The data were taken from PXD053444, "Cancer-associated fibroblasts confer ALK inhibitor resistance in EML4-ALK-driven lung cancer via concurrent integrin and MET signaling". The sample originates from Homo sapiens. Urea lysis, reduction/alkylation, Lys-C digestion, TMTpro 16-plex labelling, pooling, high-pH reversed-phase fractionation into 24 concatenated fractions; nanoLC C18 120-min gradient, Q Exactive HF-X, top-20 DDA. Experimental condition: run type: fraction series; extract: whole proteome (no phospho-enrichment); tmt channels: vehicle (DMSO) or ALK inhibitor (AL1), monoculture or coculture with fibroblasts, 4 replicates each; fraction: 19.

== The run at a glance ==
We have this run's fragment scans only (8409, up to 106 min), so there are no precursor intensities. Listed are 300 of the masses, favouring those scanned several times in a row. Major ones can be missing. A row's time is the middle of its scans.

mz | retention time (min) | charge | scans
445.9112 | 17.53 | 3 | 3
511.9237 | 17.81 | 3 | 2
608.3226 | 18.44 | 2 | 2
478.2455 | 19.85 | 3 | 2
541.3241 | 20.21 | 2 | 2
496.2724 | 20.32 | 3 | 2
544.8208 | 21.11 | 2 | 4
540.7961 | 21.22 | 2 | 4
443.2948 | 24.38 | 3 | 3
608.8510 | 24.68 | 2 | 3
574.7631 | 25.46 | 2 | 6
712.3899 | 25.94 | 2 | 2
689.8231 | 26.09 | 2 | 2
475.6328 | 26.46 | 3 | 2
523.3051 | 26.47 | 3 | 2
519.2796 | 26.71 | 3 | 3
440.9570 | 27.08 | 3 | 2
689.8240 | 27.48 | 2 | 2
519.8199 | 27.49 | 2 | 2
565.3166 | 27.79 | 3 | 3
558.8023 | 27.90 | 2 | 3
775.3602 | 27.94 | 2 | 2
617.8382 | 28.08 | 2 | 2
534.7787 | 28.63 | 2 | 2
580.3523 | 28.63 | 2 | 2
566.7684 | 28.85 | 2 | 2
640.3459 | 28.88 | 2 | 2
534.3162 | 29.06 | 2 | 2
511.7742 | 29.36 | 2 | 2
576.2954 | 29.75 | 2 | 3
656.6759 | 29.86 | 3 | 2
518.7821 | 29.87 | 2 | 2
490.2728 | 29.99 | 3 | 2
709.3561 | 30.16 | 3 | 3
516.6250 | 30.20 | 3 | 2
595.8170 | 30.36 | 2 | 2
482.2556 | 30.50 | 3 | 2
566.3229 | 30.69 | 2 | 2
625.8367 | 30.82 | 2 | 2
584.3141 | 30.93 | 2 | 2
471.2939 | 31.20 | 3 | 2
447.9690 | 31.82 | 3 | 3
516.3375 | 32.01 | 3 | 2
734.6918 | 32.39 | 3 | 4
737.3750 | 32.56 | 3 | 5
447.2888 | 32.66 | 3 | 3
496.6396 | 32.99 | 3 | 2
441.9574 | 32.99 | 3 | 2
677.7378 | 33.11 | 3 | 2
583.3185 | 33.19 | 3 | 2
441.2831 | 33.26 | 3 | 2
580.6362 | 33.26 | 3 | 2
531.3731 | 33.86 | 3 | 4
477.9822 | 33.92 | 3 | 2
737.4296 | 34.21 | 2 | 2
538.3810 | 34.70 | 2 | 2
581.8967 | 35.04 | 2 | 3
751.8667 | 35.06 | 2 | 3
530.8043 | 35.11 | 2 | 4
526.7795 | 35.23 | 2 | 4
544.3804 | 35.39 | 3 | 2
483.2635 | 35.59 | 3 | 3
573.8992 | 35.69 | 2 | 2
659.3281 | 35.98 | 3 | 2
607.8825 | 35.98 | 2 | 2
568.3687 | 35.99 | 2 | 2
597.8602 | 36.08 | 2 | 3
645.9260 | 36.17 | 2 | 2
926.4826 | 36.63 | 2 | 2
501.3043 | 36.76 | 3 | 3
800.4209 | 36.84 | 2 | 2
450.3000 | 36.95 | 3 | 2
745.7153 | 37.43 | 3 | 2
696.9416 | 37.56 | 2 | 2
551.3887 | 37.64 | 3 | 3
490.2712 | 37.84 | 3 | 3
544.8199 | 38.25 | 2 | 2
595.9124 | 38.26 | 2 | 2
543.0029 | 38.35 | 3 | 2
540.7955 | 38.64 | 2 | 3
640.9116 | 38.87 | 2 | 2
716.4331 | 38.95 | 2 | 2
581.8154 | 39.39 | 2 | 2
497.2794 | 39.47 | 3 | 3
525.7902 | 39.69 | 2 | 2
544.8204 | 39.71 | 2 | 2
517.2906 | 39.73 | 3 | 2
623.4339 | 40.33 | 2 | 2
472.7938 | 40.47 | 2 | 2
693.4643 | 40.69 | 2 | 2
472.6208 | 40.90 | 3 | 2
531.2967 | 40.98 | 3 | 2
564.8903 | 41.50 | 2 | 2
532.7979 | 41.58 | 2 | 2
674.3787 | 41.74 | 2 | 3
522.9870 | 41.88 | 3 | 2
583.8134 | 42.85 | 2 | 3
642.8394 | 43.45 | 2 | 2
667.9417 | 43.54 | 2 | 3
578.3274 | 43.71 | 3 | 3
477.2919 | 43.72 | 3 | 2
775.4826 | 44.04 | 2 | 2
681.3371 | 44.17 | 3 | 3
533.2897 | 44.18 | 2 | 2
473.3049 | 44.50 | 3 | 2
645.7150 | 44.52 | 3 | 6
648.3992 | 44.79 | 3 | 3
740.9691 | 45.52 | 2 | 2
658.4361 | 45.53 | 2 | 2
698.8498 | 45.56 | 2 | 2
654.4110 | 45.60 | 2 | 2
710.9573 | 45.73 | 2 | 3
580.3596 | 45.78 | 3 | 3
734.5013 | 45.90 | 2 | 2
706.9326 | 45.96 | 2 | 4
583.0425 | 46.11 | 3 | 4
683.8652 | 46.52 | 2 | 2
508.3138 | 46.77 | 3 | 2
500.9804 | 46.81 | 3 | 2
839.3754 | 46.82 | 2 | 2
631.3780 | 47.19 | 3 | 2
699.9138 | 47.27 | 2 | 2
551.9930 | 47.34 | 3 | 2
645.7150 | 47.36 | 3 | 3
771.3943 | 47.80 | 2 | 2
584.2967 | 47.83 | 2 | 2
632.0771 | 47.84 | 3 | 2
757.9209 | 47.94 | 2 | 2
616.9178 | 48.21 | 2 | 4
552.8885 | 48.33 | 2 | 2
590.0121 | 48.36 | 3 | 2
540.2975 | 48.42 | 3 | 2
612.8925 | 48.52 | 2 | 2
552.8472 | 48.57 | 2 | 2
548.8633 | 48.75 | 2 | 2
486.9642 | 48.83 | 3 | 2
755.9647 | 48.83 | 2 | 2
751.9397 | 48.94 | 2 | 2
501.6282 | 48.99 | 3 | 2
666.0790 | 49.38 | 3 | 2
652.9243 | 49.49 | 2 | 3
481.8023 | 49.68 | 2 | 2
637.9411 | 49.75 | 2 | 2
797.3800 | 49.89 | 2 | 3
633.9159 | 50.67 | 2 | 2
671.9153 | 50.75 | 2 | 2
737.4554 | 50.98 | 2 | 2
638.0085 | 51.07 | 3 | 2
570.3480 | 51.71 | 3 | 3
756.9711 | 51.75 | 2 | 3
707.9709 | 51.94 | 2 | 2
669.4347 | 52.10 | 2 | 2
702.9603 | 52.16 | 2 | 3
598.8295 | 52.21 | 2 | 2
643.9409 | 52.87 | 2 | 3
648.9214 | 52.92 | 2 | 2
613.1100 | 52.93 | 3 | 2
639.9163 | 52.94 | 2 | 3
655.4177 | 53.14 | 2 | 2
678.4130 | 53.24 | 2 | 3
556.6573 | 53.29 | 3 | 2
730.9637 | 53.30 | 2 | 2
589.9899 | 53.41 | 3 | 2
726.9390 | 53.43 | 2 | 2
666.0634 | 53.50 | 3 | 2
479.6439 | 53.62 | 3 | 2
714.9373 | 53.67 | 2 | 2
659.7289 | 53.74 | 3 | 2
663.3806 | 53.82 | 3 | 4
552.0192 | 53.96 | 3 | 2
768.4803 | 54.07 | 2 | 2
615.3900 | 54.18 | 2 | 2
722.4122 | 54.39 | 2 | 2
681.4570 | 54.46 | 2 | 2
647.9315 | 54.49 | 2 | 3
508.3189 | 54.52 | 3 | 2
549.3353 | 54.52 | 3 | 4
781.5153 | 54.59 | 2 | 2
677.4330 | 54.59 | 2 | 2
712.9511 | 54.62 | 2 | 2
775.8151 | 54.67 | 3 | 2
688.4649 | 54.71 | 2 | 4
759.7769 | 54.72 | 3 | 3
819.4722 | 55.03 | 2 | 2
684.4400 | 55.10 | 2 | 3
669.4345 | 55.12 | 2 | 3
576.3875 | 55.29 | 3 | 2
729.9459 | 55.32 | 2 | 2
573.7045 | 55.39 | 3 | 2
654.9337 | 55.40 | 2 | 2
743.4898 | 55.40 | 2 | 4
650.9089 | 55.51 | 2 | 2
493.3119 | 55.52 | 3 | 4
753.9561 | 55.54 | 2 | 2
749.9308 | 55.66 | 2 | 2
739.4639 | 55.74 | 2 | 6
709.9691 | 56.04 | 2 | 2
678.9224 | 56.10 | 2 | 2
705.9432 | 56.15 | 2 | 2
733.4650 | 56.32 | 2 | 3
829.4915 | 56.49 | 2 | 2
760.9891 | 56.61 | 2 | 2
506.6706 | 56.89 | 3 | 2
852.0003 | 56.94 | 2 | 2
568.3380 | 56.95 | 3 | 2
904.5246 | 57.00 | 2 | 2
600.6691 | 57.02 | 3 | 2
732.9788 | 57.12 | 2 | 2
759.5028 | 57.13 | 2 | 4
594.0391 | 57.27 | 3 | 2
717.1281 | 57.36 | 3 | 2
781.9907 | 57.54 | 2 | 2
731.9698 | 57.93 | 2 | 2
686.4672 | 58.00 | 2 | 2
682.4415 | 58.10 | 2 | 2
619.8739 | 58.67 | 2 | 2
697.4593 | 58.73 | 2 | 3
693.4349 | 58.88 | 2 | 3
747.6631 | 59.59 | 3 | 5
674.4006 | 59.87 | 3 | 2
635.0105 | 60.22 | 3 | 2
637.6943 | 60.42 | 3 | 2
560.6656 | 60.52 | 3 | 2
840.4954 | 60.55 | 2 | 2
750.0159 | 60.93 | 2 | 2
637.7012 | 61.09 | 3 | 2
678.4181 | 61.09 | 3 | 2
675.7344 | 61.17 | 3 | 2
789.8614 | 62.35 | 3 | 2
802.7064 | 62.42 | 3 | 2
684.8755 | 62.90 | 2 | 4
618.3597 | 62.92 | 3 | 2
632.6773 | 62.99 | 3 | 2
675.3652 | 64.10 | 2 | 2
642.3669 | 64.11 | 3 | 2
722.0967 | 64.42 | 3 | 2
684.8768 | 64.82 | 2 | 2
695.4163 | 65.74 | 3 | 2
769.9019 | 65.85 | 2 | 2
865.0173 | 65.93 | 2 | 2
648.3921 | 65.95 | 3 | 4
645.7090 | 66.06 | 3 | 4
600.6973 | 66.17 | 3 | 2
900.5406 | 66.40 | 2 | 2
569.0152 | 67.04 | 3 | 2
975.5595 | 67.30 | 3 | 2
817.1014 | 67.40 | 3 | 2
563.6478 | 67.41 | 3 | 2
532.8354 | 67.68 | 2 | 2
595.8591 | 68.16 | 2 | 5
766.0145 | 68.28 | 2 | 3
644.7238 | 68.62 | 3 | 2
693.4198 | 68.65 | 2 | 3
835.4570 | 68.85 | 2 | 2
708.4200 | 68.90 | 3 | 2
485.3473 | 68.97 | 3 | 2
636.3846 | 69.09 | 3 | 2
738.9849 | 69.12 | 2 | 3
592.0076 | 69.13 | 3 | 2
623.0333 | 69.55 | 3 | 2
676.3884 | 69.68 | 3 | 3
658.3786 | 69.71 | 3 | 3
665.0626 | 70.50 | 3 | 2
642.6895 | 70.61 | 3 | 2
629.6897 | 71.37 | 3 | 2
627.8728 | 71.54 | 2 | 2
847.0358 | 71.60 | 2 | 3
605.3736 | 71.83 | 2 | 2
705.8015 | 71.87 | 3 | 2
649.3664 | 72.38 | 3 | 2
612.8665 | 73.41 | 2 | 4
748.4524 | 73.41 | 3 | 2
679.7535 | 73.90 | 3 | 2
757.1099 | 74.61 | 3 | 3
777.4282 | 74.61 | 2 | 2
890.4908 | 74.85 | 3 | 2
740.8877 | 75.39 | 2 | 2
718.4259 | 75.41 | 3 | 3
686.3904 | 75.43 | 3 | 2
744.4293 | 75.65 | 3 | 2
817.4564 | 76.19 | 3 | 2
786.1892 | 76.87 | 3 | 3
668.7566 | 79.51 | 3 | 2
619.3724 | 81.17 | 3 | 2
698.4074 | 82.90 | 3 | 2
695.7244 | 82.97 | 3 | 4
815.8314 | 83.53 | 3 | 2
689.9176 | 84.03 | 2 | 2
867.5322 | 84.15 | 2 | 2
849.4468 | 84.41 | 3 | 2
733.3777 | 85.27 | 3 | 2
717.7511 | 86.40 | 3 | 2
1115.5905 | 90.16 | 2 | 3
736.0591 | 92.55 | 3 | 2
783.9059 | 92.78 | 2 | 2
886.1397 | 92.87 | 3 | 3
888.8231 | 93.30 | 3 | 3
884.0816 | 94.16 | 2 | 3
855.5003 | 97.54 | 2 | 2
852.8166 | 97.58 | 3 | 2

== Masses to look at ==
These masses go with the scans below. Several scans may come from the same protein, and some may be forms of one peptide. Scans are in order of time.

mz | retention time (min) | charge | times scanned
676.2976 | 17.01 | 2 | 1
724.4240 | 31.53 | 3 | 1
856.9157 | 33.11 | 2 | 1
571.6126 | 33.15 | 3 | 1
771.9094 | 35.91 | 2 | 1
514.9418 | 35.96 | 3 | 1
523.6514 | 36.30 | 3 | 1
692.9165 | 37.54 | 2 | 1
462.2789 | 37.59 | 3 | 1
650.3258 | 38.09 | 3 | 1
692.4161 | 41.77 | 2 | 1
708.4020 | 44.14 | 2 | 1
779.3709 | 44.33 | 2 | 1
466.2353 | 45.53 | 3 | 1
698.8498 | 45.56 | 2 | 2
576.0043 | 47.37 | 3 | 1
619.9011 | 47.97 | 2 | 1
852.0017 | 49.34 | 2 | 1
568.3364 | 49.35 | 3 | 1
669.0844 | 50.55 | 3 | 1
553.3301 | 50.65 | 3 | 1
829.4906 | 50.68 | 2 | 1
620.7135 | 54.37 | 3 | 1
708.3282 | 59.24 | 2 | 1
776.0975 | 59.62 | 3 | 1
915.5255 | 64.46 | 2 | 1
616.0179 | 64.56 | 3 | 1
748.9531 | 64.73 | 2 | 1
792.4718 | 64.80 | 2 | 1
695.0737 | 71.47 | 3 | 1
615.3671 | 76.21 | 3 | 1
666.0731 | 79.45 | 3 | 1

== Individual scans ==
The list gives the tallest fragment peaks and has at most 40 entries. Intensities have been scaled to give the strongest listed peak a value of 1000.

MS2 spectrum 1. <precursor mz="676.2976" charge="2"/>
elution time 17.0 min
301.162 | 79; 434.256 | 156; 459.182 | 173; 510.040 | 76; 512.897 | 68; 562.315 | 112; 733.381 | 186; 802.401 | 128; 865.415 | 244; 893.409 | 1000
Ions assigned: {"b1": 434.256, "y4": 459.182, "b2": 562.315, "b5": 733.381, "a6": 865.415, "b6": 893.409}
Ranking: {"(tmtpro)-EQGGGC(cam)HSDT": "very likely"}

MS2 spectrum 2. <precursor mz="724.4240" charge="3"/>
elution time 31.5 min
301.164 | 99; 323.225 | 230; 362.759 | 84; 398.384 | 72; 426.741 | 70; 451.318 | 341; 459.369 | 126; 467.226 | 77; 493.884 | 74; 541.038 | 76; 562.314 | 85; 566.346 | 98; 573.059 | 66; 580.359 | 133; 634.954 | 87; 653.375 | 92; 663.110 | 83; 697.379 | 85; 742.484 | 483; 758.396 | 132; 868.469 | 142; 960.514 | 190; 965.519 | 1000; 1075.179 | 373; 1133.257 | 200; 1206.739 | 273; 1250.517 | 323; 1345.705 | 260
Ions assigned: {"y1": 451.318, "y2": 566.346, "y3": 653.375, "y5": 868.469, "y6": 965.519, "b5": 1206.739}
Ranking: {"(tmtpro)-K(tmtpro)VNQQPNTSDK(tmtpro)": "near certain"}

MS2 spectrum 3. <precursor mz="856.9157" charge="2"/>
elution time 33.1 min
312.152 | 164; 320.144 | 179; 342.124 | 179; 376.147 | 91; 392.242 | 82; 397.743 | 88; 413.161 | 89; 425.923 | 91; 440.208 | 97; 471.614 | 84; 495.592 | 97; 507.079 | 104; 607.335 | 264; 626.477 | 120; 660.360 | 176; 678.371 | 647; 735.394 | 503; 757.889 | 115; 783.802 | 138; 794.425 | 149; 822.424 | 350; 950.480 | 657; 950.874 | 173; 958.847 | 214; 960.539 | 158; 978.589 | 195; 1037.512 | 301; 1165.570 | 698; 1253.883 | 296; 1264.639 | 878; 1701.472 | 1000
Ions assigned: {"y3": 320.144, "b1": 392.242, "b3": 607.335, "b4-H2O": 660.360, "b4": 678.371, "b5": 735.394, "a6": 794.425, "b6": 822.424, "b7": 950.480, "b8": 1037.512, "b9": 1165.570, "b10": 1264.639}
Ranking: {"(tmtpro)-SNTAGSQSQVETEA": "near certain"}

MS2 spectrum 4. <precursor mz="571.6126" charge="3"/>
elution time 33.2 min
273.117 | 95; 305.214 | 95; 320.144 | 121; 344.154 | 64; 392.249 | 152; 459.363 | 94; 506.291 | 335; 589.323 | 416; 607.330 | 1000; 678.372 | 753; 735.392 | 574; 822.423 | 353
The same neutral mass as scan 3, at another charge and at about the same time. Shared peaks include that scan's b1, b3, b4, b5, b6 and y3.
Ions assigned: {"internal-GSQ": 273.117, "intact tag": 305.214, "y3": 320.144, "internal-QSQ": 344.154, "b1": 392.249, "b2": 506.291, "b3-H2O": 589.323, "b3": 607.330, "b4": 678.372, "b5": 735.392, "b6": 822.423}
Ranking: {"(tmtpro)-SNTAGSQSQVETEA": "near certain"}

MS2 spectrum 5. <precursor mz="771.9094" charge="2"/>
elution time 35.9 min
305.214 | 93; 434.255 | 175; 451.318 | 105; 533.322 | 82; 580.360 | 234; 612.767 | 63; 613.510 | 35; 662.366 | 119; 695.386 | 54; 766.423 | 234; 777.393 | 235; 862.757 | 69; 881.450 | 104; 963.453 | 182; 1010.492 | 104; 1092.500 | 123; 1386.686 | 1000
Ions assigned: {"intact tag": 305.214, "b1": 434.255, "y1": 451.318, "b2": 533.322, "y2": 580.360, "b3": 662.366, "y3": 695.386, "y4": 766.423, "b4": 777.393, "y5": 881.450, "b6": 963.453, "y6": 1010.492, "b7": 1092.500}
Ranking: {"(tmtpro)-EVEDADEK(tmtpro)": "near certain"}

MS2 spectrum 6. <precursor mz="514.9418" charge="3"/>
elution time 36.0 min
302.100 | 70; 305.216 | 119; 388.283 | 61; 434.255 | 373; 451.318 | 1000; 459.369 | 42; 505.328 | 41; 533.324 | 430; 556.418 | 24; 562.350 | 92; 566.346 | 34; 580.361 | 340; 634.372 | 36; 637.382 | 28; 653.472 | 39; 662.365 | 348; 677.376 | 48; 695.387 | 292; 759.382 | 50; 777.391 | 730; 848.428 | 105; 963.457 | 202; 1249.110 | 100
The same neutral mass as scan 5, at another charge and at about the same time. Recurring here: scan 5's b1, b2, b3, b4, b6, y1, y2 and y3.
Ions assigned: {"internal-DAD": 302.100, "intact tag": 305.216, "b1": 434.255, "y1": 451.318, "a2": 505.328, "b2": 533.324, "y2-H2O": 562.350, "y2": 580.361, "a3": 634.372, "b3": 662.365, "y3-H2O": 677.376, "y3": 695.387, "b4-H2O": 759.382, "b4": 777.391, "b5": 848.428, "b6": 963.457}
Ranking: {"(tmtpro)-EVEDADEK(tmtpro)": "near certain"}

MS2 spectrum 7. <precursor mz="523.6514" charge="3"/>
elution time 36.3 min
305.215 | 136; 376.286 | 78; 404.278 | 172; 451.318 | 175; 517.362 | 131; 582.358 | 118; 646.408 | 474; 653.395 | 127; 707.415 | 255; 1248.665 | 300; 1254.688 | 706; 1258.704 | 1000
Ions assigned: {"intact tag": 305.215, "a1": 376.286, "b1": 404.278, "y1": 451.318, "b2": 517.362, "y2": 582.358, "b3": 646.408, "y3": 653.395}
Ranking: {"(tmtpro)-VIENRAMK(tmtpro)": "near certain"}

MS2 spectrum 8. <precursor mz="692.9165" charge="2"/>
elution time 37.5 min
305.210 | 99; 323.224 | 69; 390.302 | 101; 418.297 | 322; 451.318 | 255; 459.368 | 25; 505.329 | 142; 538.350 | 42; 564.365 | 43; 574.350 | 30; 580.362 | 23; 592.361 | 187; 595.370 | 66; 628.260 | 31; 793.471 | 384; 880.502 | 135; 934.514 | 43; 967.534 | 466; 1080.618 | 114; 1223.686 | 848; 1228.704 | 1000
Ions assigned: {"a1": 390.302, "b1": 418.297, "y1": 451.318, "b2": 505.329, "y2": 538.350, "a3": 564.365, "b3-H2O": 574.350, "b3": 592.361, "y3": 595.370, "y5": 793.471, "y6": 880.502, "b7": 934.514, "y7": 967.534}
Ranking: {"(tmtpro)-ISSPTGSK(tmtpro)": "near certain"}

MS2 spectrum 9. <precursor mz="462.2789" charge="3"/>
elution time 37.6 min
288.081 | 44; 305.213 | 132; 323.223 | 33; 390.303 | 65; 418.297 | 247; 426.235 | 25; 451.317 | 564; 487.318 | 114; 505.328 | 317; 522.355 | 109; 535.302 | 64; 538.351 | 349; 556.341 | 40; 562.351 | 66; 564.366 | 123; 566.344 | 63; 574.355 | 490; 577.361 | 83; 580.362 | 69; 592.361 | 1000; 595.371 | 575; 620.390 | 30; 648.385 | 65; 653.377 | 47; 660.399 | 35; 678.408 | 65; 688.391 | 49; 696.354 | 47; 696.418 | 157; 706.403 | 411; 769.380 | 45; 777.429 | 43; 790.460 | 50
The same neutral mass as scan 8, at another charge and at about the same time. Recurring here: that scan's b1, b2, b3, y1, y2 and y3.
Ions assigned: {"intact tag": 305.213, "a1": 390.303, "b1": 418.297, "y1": 451.317, "b2-H2O": 487.318, "b2": 505.328, "y2": 538.351, "a3": 564.366, "b3-H2O": 574.355, "y3-H2O": 577.361, "b3": 592.361, "y3": 595.371, "y4-H2O": 678.408, "y4": 696.418, "b5": 790.460}
Ranking: {"(tmtpro)-ISSPTGSK(tmtpro)": "near certain"}

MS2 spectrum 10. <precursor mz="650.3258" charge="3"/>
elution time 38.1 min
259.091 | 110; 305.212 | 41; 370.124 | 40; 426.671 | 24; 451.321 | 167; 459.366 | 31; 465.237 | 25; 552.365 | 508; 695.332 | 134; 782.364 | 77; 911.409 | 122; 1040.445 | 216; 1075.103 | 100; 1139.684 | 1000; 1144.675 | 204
Ions assigned: {"internal-EE": 259.091, "intact tag": 305.212, "y1": 451.321, "b1": 465.237, "y2": 552.365, "b3": 695.332, "b4": 782.364, "b5": 911.409, "b6": 1040.445}
Ranking: {"(tmtpro)-C(cam)TESEEEEVTK(tmtpro)": "near certain"}

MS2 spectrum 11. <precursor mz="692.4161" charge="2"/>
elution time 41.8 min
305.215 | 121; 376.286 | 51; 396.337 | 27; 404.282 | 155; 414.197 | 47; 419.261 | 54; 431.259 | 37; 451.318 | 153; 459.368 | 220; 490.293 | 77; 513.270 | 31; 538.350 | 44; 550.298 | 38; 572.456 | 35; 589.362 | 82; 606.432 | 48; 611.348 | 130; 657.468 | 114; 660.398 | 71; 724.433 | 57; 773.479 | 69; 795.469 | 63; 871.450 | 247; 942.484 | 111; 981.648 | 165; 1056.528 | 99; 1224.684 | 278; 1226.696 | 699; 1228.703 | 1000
Ions assigned: {"intact tag": 305.215, "y1": 451.318, "b2": 490.293, "b3": 589.362, "y2": 611.348, "b4": 660.398, "y3": 724.433, "b5": 773.479, "y4": 795.469}
Ranking: {"(tmtpro)-GQVALC(cam)K(tmtpro)": "near certain"}

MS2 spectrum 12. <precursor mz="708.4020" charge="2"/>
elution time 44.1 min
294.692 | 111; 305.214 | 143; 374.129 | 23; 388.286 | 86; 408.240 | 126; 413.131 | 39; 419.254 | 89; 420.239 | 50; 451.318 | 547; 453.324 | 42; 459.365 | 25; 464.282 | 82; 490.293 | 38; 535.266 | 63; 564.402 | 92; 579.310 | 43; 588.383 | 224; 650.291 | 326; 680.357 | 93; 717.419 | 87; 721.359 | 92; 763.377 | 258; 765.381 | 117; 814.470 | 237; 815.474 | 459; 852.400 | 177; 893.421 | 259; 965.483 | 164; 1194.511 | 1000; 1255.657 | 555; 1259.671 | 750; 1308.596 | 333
Ions assigned: {"intact tag": 305.214, "b1": 419.254, "y1": 451.318, "b2": 490.293, "y2": 564.402, "b4": 721.359, "b5": 852.400, "b6": 965.483}
Ranking: {"(tmtpro)-NAC(cam)AMLK(tmtpro)": "very likely"}
Likely interfering peptide: (tmtpro)-DDDIEEGDLPEHK(tmtpro), 3+, precursor 707.36. Ions: b2 535.266, b3 650.291, y3 717.419, b4 763.377, y4 814.470

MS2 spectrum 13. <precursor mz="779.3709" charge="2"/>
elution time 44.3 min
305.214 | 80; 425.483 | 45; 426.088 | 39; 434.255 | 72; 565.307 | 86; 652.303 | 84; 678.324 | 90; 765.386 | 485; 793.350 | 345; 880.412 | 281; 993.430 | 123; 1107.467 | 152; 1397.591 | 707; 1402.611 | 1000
Ions assigned: {"intact tag": 305.214, "b1": 434.255, "y4": 565.307, "b3": 678.324, "y6": 765.386, "b4": 793.350, "y7": 880.412, "b6": 993.430, "b7": 1107.467}
Ranking: {"(tmtpro)-EEDDAENYRL": "near certain"}

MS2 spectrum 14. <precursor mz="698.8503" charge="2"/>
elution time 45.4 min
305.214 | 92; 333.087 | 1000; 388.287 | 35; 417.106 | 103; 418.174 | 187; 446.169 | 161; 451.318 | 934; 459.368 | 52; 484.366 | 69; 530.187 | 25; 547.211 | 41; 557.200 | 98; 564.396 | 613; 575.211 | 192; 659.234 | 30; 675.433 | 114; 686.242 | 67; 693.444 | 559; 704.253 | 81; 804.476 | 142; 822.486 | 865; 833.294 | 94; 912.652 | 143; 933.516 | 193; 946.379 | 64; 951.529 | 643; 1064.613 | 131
Ions assigned: {"intact tag": 305.214, "b3": 333.087, "a4": 418.174, "b4": 446.169, "y1": 451.318, "b5-H2O": 557.200, "y2": 564.396, "b5": 575.211, "y3-H2O": 675.433, "b6-H2O": 686.242, "y3": 693.444, "b6": 704.253, "y4-H2O": 804.476, "y4": 822.486, "b7": 833.294, "y5-H2O": 933.516, "b8": 946.379, "y5": 951.529, "y6": 1064.613}
Ranking: {"C(cam)GDLEEELK(tmtpro)": "near certain"}

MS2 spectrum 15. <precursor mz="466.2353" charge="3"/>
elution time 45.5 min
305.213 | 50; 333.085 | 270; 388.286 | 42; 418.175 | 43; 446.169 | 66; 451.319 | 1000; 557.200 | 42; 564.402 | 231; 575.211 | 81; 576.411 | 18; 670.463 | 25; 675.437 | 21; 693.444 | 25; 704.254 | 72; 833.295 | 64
Same neutral mass as scan 14, at another charge and at about the same time. The peaks in common include that scan's b3, b4, b5, b6, b7, y1, y2 and y3.
Ions assigned: {"intact tag": 305.213, "b3": 333.085, "a4": 418.175, "b4": 446.169, "y1": 451.319, "b5-H2O": 557.200, "y2": 564.402, "b5": 575.211, "y3-H2O": 675.437, "y3": 693.444, "b6": 704.254, "b7": 833.295}
Ranking: {"C(cam)GDLEEELK(tmtpro)": "near certain"}

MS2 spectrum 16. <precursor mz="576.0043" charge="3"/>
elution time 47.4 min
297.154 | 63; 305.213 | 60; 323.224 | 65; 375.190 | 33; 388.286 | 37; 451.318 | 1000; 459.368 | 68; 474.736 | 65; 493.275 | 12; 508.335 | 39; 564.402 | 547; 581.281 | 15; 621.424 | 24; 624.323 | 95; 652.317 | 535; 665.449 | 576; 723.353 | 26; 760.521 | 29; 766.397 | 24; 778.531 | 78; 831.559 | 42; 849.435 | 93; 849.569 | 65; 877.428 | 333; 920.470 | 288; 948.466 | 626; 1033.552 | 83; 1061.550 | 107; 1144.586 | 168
Ions assigned: {"internal-APQ": 297.154, "intact tag": 305.213, "b7 2+": 375.190, "y1": 451.318, "b9 2+": 474.736, "y2": 564.402, "b5": 581.281, "a6": 624.323, "b6": 652.317, "y3": 665.449, "y4-H2O": 760.521, "y4": 778.531, "y5-H2O": 831.559, "a8": 849.435, "y5": 849.569, "b8": 877.428, "a9": 920.470, "b9": 948.466, "a10": 1033.552, "b10": 1061.550, "b11-H2O": 1144.586}
Ranking: {"FRYGGAPQALTLK(tmtpro)": "near certain"}

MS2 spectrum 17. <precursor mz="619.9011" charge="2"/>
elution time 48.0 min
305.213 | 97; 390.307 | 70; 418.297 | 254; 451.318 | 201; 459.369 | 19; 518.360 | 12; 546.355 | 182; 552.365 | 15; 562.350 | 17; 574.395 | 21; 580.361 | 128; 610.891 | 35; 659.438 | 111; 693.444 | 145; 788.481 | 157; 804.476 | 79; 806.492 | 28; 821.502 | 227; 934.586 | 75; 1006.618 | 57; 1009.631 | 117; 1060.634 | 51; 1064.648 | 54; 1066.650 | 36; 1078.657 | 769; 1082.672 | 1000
Ions assigned: nothing assigned
Ranking: none found

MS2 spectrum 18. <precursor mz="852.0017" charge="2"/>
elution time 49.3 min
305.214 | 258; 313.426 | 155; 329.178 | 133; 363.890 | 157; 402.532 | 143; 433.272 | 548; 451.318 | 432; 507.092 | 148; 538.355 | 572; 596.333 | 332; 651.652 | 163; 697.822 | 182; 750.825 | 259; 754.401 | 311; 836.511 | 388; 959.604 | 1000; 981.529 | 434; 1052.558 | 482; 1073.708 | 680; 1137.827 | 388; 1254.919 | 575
Ions assigned: {"intact tag": 305.214, "b1": 433.272, "y1": 451.318, "y2": 538.355, "b2": 596.333, "b4": 754.401, "y5": 836.511, "b6": 981.529, "b7": 1052.558}
Ranking: {"(tmtpro)-QYTGINAISK(tmtpro)": "near certain"}

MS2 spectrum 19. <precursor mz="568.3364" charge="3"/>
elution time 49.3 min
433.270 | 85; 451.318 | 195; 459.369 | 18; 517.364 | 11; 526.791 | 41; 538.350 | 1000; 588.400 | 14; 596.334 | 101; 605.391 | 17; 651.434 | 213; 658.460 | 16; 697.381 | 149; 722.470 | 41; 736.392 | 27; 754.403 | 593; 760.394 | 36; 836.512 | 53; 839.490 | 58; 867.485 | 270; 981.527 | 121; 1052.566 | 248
Same neutral mass as scan 18, in a different charge state and at about the same time. The peaks in common include that scan's b1, b2, b4, b6, b7, y1, y2 and y5.
Ions assigned: {"b1": 433.270, "y1": 451.318, "y2": 538.350, "b2": 596.334, "y3": 651.434, "b3": 697.381, "y4": 722.470, "b4-H2O": 736.392, "b4": 754.403, "y5": 836.512, "a5": 839.490, "b5": 867.485, "b6": 981.527, "b7": 1052.566}
Ranking: {"(tmtpro)-QYTGINAISK(tmtpro)": "near certain"}

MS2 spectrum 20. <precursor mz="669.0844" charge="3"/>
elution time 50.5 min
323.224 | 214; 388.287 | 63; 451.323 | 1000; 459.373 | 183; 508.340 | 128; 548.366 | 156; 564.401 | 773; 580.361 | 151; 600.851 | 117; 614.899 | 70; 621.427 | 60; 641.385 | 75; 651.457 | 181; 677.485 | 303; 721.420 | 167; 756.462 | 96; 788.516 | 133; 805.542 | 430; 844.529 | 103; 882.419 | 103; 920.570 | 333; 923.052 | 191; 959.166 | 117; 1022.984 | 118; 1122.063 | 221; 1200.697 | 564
Ions assigned: {"y1": 451.323, "y2": 564.401, "b8 2+": 600.851, "y3": 677.485, "b10 2+": 721.420, "b4-NH3": 756.462, "y4-NH3": 788.516, "y4": 805.542, "b5": 844.529, "y5": 920.570, "b8": 1200.697}
Ranking: {"(tmtpro)-ARQIALQDQLLK(tmtpro)": "near certain"}

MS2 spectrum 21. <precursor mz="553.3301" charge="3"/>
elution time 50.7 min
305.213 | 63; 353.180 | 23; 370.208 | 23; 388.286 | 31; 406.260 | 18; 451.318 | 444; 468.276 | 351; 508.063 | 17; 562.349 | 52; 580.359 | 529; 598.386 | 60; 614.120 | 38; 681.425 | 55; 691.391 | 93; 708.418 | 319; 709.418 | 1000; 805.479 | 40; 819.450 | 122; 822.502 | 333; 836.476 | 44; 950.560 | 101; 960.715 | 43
Ions assigned: {"intact tag": 305.213, "internal-QLQ": 370.208, "y1": 451.318, "b1": 468.276, "y2-H2O": 562.349, "y2": 580.359, "a3": 681.425, "y3-NH3": 691.391, "y3": 708.418, "b3": 709.418, "b4-NH3": 805.479, "y4-NH3": 819.450, "b4": 822.502, "y4": 836.476, "b5": 950.560}
Ranking: {"(tmtpro)-YLQLQQEK(tmtpro)": "near certain"}

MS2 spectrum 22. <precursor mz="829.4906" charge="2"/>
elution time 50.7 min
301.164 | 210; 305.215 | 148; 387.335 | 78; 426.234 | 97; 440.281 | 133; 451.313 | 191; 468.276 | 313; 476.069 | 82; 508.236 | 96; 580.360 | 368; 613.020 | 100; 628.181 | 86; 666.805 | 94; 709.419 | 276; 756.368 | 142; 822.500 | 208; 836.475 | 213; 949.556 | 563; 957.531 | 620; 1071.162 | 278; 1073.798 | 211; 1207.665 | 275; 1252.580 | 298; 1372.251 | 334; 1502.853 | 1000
Same neutral mass as scan 21, in a different charge state and at about the same time. Shared peaks include that scan's b1, b3, b4, y1, y2 and y4.
Ions assigned: {"intact tag": 305.215, "a1": 440.281, "y1": 451.313, "b1": 468.276, "y2": 580.360, "b3": 709.419, "b4": 822.500, "y4": 836.475, "y5": 949.556, "b7": 1207.665}
Ranking: {"(tmtpro)-YLQLQQEK(tmtpro)": "near certain"}

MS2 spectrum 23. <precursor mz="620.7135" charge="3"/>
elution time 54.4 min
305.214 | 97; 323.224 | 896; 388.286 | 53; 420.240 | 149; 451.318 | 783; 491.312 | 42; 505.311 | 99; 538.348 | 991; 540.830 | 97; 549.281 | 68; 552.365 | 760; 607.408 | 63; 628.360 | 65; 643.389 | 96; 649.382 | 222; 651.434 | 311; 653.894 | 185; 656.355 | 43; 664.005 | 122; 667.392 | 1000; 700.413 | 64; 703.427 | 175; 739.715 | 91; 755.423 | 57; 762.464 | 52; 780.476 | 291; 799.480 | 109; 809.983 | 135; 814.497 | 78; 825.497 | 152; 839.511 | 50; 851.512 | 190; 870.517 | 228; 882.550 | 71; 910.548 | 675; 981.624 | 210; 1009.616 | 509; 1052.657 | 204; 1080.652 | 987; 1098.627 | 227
Ions assigned: {"intact tag": 305.214, "b1": 420.240, "y1": 451.318, "y2": 538.348, "b4 2+": 540.830, "y3-H2O": 649.382, "y3": 667.392, "y4-H2O": 762.464, "y4": 780.476, "a4": 1052.657, "b4": 1080.652}
Ranking: {"(tmtpro)-DIK(tmtpro)DLESK(tmtpro)": "near certain"}

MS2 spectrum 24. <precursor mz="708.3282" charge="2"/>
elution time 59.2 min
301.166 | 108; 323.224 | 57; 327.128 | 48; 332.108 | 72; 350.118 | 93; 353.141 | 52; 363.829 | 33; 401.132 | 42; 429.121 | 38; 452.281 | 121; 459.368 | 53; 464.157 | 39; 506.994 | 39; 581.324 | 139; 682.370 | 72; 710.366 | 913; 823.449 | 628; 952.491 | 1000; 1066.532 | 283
Ions assigned: {"y3-H2O": 332.108, "y3": 350.118, "b1": 452.281, "y4": 464.157, "b2": 581.324, "a3": 682.370, "b3": 710.366, "b4": 823.449, "b5": 952.491, "b6": 1066.532}
Ranking: {"(tmtpro)-FEELENTDD": "near certain"}

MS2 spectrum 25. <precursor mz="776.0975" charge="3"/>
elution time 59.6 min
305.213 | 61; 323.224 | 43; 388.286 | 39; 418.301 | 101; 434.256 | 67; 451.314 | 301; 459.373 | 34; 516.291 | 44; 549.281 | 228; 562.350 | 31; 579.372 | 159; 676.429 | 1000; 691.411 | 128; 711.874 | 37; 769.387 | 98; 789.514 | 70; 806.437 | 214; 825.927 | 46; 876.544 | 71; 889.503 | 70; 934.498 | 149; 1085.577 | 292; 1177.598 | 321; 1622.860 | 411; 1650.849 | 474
Ions assigned: {"intact tag": 305.213, "b1": 434.256, "y1": 451.314, "b2": 549.281, "y2-NH3": 562.350, "y2": 579.372, "y3": 676.429, "b11 2+": 769.387, "y4": 789.514, "b12 2+": 825.927, "y5": 876.544, "y13 2+": 889.503, "a12": 1622.860, "b12": 1650.849}
Ranking: {"(tmtpro)-EDGRVQAFGWSLPQK(tmtpro)": "near certain"}

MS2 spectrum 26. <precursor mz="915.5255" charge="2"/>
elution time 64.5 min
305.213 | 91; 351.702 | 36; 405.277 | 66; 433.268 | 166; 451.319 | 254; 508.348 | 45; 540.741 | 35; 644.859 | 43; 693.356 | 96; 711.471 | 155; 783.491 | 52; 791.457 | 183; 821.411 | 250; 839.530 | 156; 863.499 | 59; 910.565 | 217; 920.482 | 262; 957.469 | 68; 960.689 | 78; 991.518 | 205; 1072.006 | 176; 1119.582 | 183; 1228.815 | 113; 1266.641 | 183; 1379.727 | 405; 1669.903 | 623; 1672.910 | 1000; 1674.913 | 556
Ions assigned: {"intact tag": 305.213, "a1": 405.277, "b1": 433.268, "y1": 451.319, "b3": 693.356, "y3": 711.471, "b4": 821.411, "y4": 839.530, "y5": 910.565, "b5": 920.482, "b6": 991.518, "b7": 1119.582, "b8": 1266.641, "b9": 1379.727}
Ranking: {"(tmtpro)-QMEQVAQFLK(tmtpro)": "near certain"}

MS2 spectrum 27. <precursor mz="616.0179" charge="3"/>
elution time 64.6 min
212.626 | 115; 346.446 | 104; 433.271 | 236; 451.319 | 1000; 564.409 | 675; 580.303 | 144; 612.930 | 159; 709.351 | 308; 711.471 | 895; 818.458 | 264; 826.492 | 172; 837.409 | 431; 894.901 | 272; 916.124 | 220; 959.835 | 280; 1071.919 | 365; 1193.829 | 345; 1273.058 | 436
Compared with scan 26, the neutral mass is about 16.00 Da heavier. Shared peaks include that scan's b1, y1 and y3. Moved by the same mass: scan 26's b3 to 709.351, b4 to 837.409.
Ions assigned: {"b1": 433.271, "y1": 451.319, "y2": 564.409, "b2": 580.303, "b3": 709.351, "y3": 711.471, "b4": 837.409}
Ranking: {"(tmtpro)-QM(ox)EQVAQFLK(tmtpro)": "near certain"}

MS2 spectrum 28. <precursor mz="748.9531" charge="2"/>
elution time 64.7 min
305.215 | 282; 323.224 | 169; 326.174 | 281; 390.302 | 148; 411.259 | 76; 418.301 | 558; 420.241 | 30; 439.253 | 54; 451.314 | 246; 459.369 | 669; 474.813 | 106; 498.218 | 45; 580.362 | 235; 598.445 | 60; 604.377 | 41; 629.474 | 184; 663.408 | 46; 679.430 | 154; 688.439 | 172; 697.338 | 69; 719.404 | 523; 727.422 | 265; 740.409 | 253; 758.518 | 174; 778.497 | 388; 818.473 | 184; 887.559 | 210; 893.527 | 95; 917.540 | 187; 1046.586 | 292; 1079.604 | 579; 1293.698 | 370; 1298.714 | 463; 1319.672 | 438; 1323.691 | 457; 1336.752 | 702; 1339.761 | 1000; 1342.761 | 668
Ions assigned: {"intact tag": 305.215, "a1": 390.302, "b1": 418.301, "y1": 451.314, "y2": 580.362, "b2": 604.377, "y3": 679.430, "b3": 719.404, "y4": 778.497, "b4": 818.473, "y5": 893.527, "b5": 917.540, "b6": 1046.586, "y6": 1079.604}
Ranking: {"(tmtpro)-IWDVVEK(tmtpro)": "near certain"}

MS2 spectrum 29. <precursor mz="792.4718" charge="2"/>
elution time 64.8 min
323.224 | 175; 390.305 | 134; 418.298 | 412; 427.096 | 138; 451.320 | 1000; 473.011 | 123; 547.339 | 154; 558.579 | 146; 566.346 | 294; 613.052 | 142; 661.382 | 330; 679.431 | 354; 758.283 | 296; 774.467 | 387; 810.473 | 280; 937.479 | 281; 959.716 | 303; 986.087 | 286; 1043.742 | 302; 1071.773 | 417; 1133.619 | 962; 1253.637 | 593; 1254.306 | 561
Ions assigned: {"a1": 390.305, "b1": 418.298, "y1": 451.320, "b2": 547.339, "y2": 566.346, "b3": 661.382, "y3": 679.431, "b4": 774.467, "y4": 810.473, "b7": 1133.619}
Ranking: {"(tmtpro)-LENLMLDK(tmtpro)": "near certain"}

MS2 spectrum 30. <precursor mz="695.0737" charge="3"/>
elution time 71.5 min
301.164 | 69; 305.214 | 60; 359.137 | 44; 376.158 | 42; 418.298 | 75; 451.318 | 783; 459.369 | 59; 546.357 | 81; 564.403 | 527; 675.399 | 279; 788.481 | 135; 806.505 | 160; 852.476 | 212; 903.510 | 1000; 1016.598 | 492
Ions assigned: {"intact tag": 305.214, "b1": 418.298, "y1": 451.318, "b2": 546.357, "y2": 564.403, "b3": 675.399, "b4": 788.481, "y4": 806.505, "b5": 903.510, "b6": 1016.598}
Ranking: {"(tmtpro)-LQEIDIFNNQLK(tmtpro)": "near certain"}

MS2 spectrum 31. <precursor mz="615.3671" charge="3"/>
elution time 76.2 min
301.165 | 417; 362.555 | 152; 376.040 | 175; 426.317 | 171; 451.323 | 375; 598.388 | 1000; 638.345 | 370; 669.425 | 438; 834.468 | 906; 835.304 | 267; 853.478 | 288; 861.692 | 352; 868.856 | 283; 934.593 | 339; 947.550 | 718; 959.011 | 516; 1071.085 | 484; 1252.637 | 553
Ions assigned: {"y1": 451.323, "y2": 598.388, "b3": 638.345, "y3": 669.425, "b5": 834.468, "b6": 947.550}
Ranking: {"(tmtpro)-DFAPVIVEAFK(tmtpro)": "very likely"}

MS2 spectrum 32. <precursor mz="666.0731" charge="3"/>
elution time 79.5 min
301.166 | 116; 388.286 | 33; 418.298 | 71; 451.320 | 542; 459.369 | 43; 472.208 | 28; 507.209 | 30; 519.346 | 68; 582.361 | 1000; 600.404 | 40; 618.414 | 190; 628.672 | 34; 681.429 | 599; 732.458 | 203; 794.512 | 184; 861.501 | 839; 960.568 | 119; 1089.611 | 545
Ions assigned: {"b1": 418.298, "y1": 451.320, "b2": 519.346, "y2": 582.361, "b3-H2O": 600.404, "b3": 618.414, "y3": 681.429, "b4": 732.458, "y4": 794.512, "b5": 861.501, "b6": 960.568, "b7": 1089.611}
Ranking: {"(tmtpro)-ITVNEVELLVMK(tmtpro)": "near certain"}

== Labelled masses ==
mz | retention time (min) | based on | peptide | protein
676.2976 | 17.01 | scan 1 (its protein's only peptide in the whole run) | (tmtpro)-EQGGGC(cam)HSDT | FZD6 (rests on one peptide)
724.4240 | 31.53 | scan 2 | (tmtpro)-K(tmtpro)VNQQPNTSDK(tmtpro) | USP14
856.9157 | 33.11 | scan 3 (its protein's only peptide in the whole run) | (tmtpro)-SNTAGSQSQVETEA | FKBP4 (rests on one peptide)
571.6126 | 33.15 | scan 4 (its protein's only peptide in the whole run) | (tmtpro)-SNTAGSQSQVETEA | FKBP4 (rests on one peptide)
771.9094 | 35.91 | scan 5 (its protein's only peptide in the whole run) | (tmtpro)-EVEDADEK(tmtpro) | HTATSF1 (rests on one peptide)
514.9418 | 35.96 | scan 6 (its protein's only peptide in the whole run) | (tmtpro)-EVEDADEK(tmtpro) | HTATSF1 (rests on one peptide)
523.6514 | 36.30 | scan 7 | (tmtpro)-VIENRAMK(tmtpro) | TPM2 (or a close relative)
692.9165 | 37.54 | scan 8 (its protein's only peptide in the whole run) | (tmtpro)-ISSPTGSK(tmtpro) | PHB2 (rests on one peptide)
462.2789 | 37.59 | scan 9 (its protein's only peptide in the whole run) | (tmtpro)-ISSPTGSK(tmtpro) | PHB2 (rests on one peptide)
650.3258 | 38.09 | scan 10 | (tmtpro)-C(cam)TESEEEEVTK(tmtpro) | USP14
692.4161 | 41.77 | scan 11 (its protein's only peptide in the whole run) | (tmtpro)-GQVALC(cam)K(tmtpro) | MGAT5 (rests on one peptide)
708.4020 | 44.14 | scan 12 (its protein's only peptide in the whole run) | (tmtpro)-NAC(cam)AMLK(tmtpro) | POFUT1 (rests on one peptide)
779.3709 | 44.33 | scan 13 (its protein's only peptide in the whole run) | (tmtpro)-EEDDAENYRL | TFB1M (rests on one peptide)
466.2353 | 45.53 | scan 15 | C(cam)GDLEEELK(tmtpro) | TPM2 (or a close relative)
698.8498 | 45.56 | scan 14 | C(cam)GDLEEELK(tmtpro) | TPM2 (or a close relative)
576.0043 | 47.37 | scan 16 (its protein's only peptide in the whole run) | FRYGGAPQALTLK(tmtpro) | AP2A1 (rests on one peptide)
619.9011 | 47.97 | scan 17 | no label | -
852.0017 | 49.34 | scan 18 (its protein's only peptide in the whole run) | (tmtpro)-QYTGINAISK(tmtpro) | ACTR3 (rests on one peptide)
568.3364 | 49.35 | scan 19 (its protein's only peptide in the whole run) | (tmtpro)-QYTGINAISK(tmtpro) | ACTR3 (rests on one peptide)
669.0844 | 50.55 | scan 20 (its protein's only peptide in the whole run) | (tmtpro)-ARQIALQDQLLK(tmtpro) | TRIP11 (rests on one peptide)
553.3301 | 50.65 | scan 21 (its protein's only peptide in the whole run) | (tmtpro)-YLQLQQEK(tmtpro) | GOLIM4 (rests on one peptide)
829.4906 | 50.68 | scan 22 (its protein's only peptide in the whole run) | (tmtpro)-YLQLQQEK(tmtpro) | GOLIM4 (rests on one peptide)
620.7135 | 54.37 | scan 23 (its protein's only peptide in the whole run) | (tmtpro)-DIK(tmtpro)DLESK(tmtpro) | MTMR6 (rests on one peptide)
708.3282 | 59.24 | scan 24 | (tmtpro)-FEELENTDD | MIER1
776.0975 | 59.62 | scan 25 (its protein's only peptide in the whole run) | (tmtpro)-EDGRVQAFGWSLPQK(tmtpro) | SPAG9 (rests on one peptide)
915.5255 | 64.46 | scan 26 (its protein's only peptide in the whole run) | (tmtpro)-QMEQVAQFLK(tmtpro) | TAGLN (rests on one peptide)
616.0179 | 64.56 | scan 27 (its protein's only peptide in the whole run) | (tmtpro)-QM(ox)EQVAQFLK(tmtpro) | TAGLN (rests on one peptide)
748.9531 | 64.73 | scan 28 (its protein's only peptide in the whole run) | (tmtpro)-IWDVVEK(tmtpro) | C3 of Bos taurus, a contaminant (rests on one peptide)
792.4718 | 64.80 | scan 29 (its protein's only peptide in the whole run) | (tmtpro)-LENLMLDK(tmtpro) | AKT2 (or a close relative) (rests on one peptide)
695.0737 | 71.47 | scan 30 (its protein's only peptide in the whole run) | (tmtpro)-LQEIDIFNNQLK(tmtpro) | ITSN1 (rests on one peptide)
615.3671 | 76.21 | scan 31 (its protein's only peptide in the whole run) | (tmtpro)-DFAPVIVEAFK(tmtpro) | RPRD1A (rests on one peptide)
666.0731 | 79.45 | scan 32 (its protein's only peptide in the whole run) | (tmtpro)-ITVNEVELLVMK(tmtpro) | PSMD13 (rests on one peptide)

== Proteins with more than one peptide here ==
- Scans 2 and 10: 2 peptides of Ubiquitin carboxyl-terminal hydrolase 14 (USP14, P54578). These scans cover residues 257-267 and 381-391 of its 494 residues.
- Scans 7, 14 and 15: 2 peptides of Tropomyosin beta chain (TPM2, P07951). These scans cover residues 129-136 and 190-198 of its 284 residues. Each could also come from a close relative.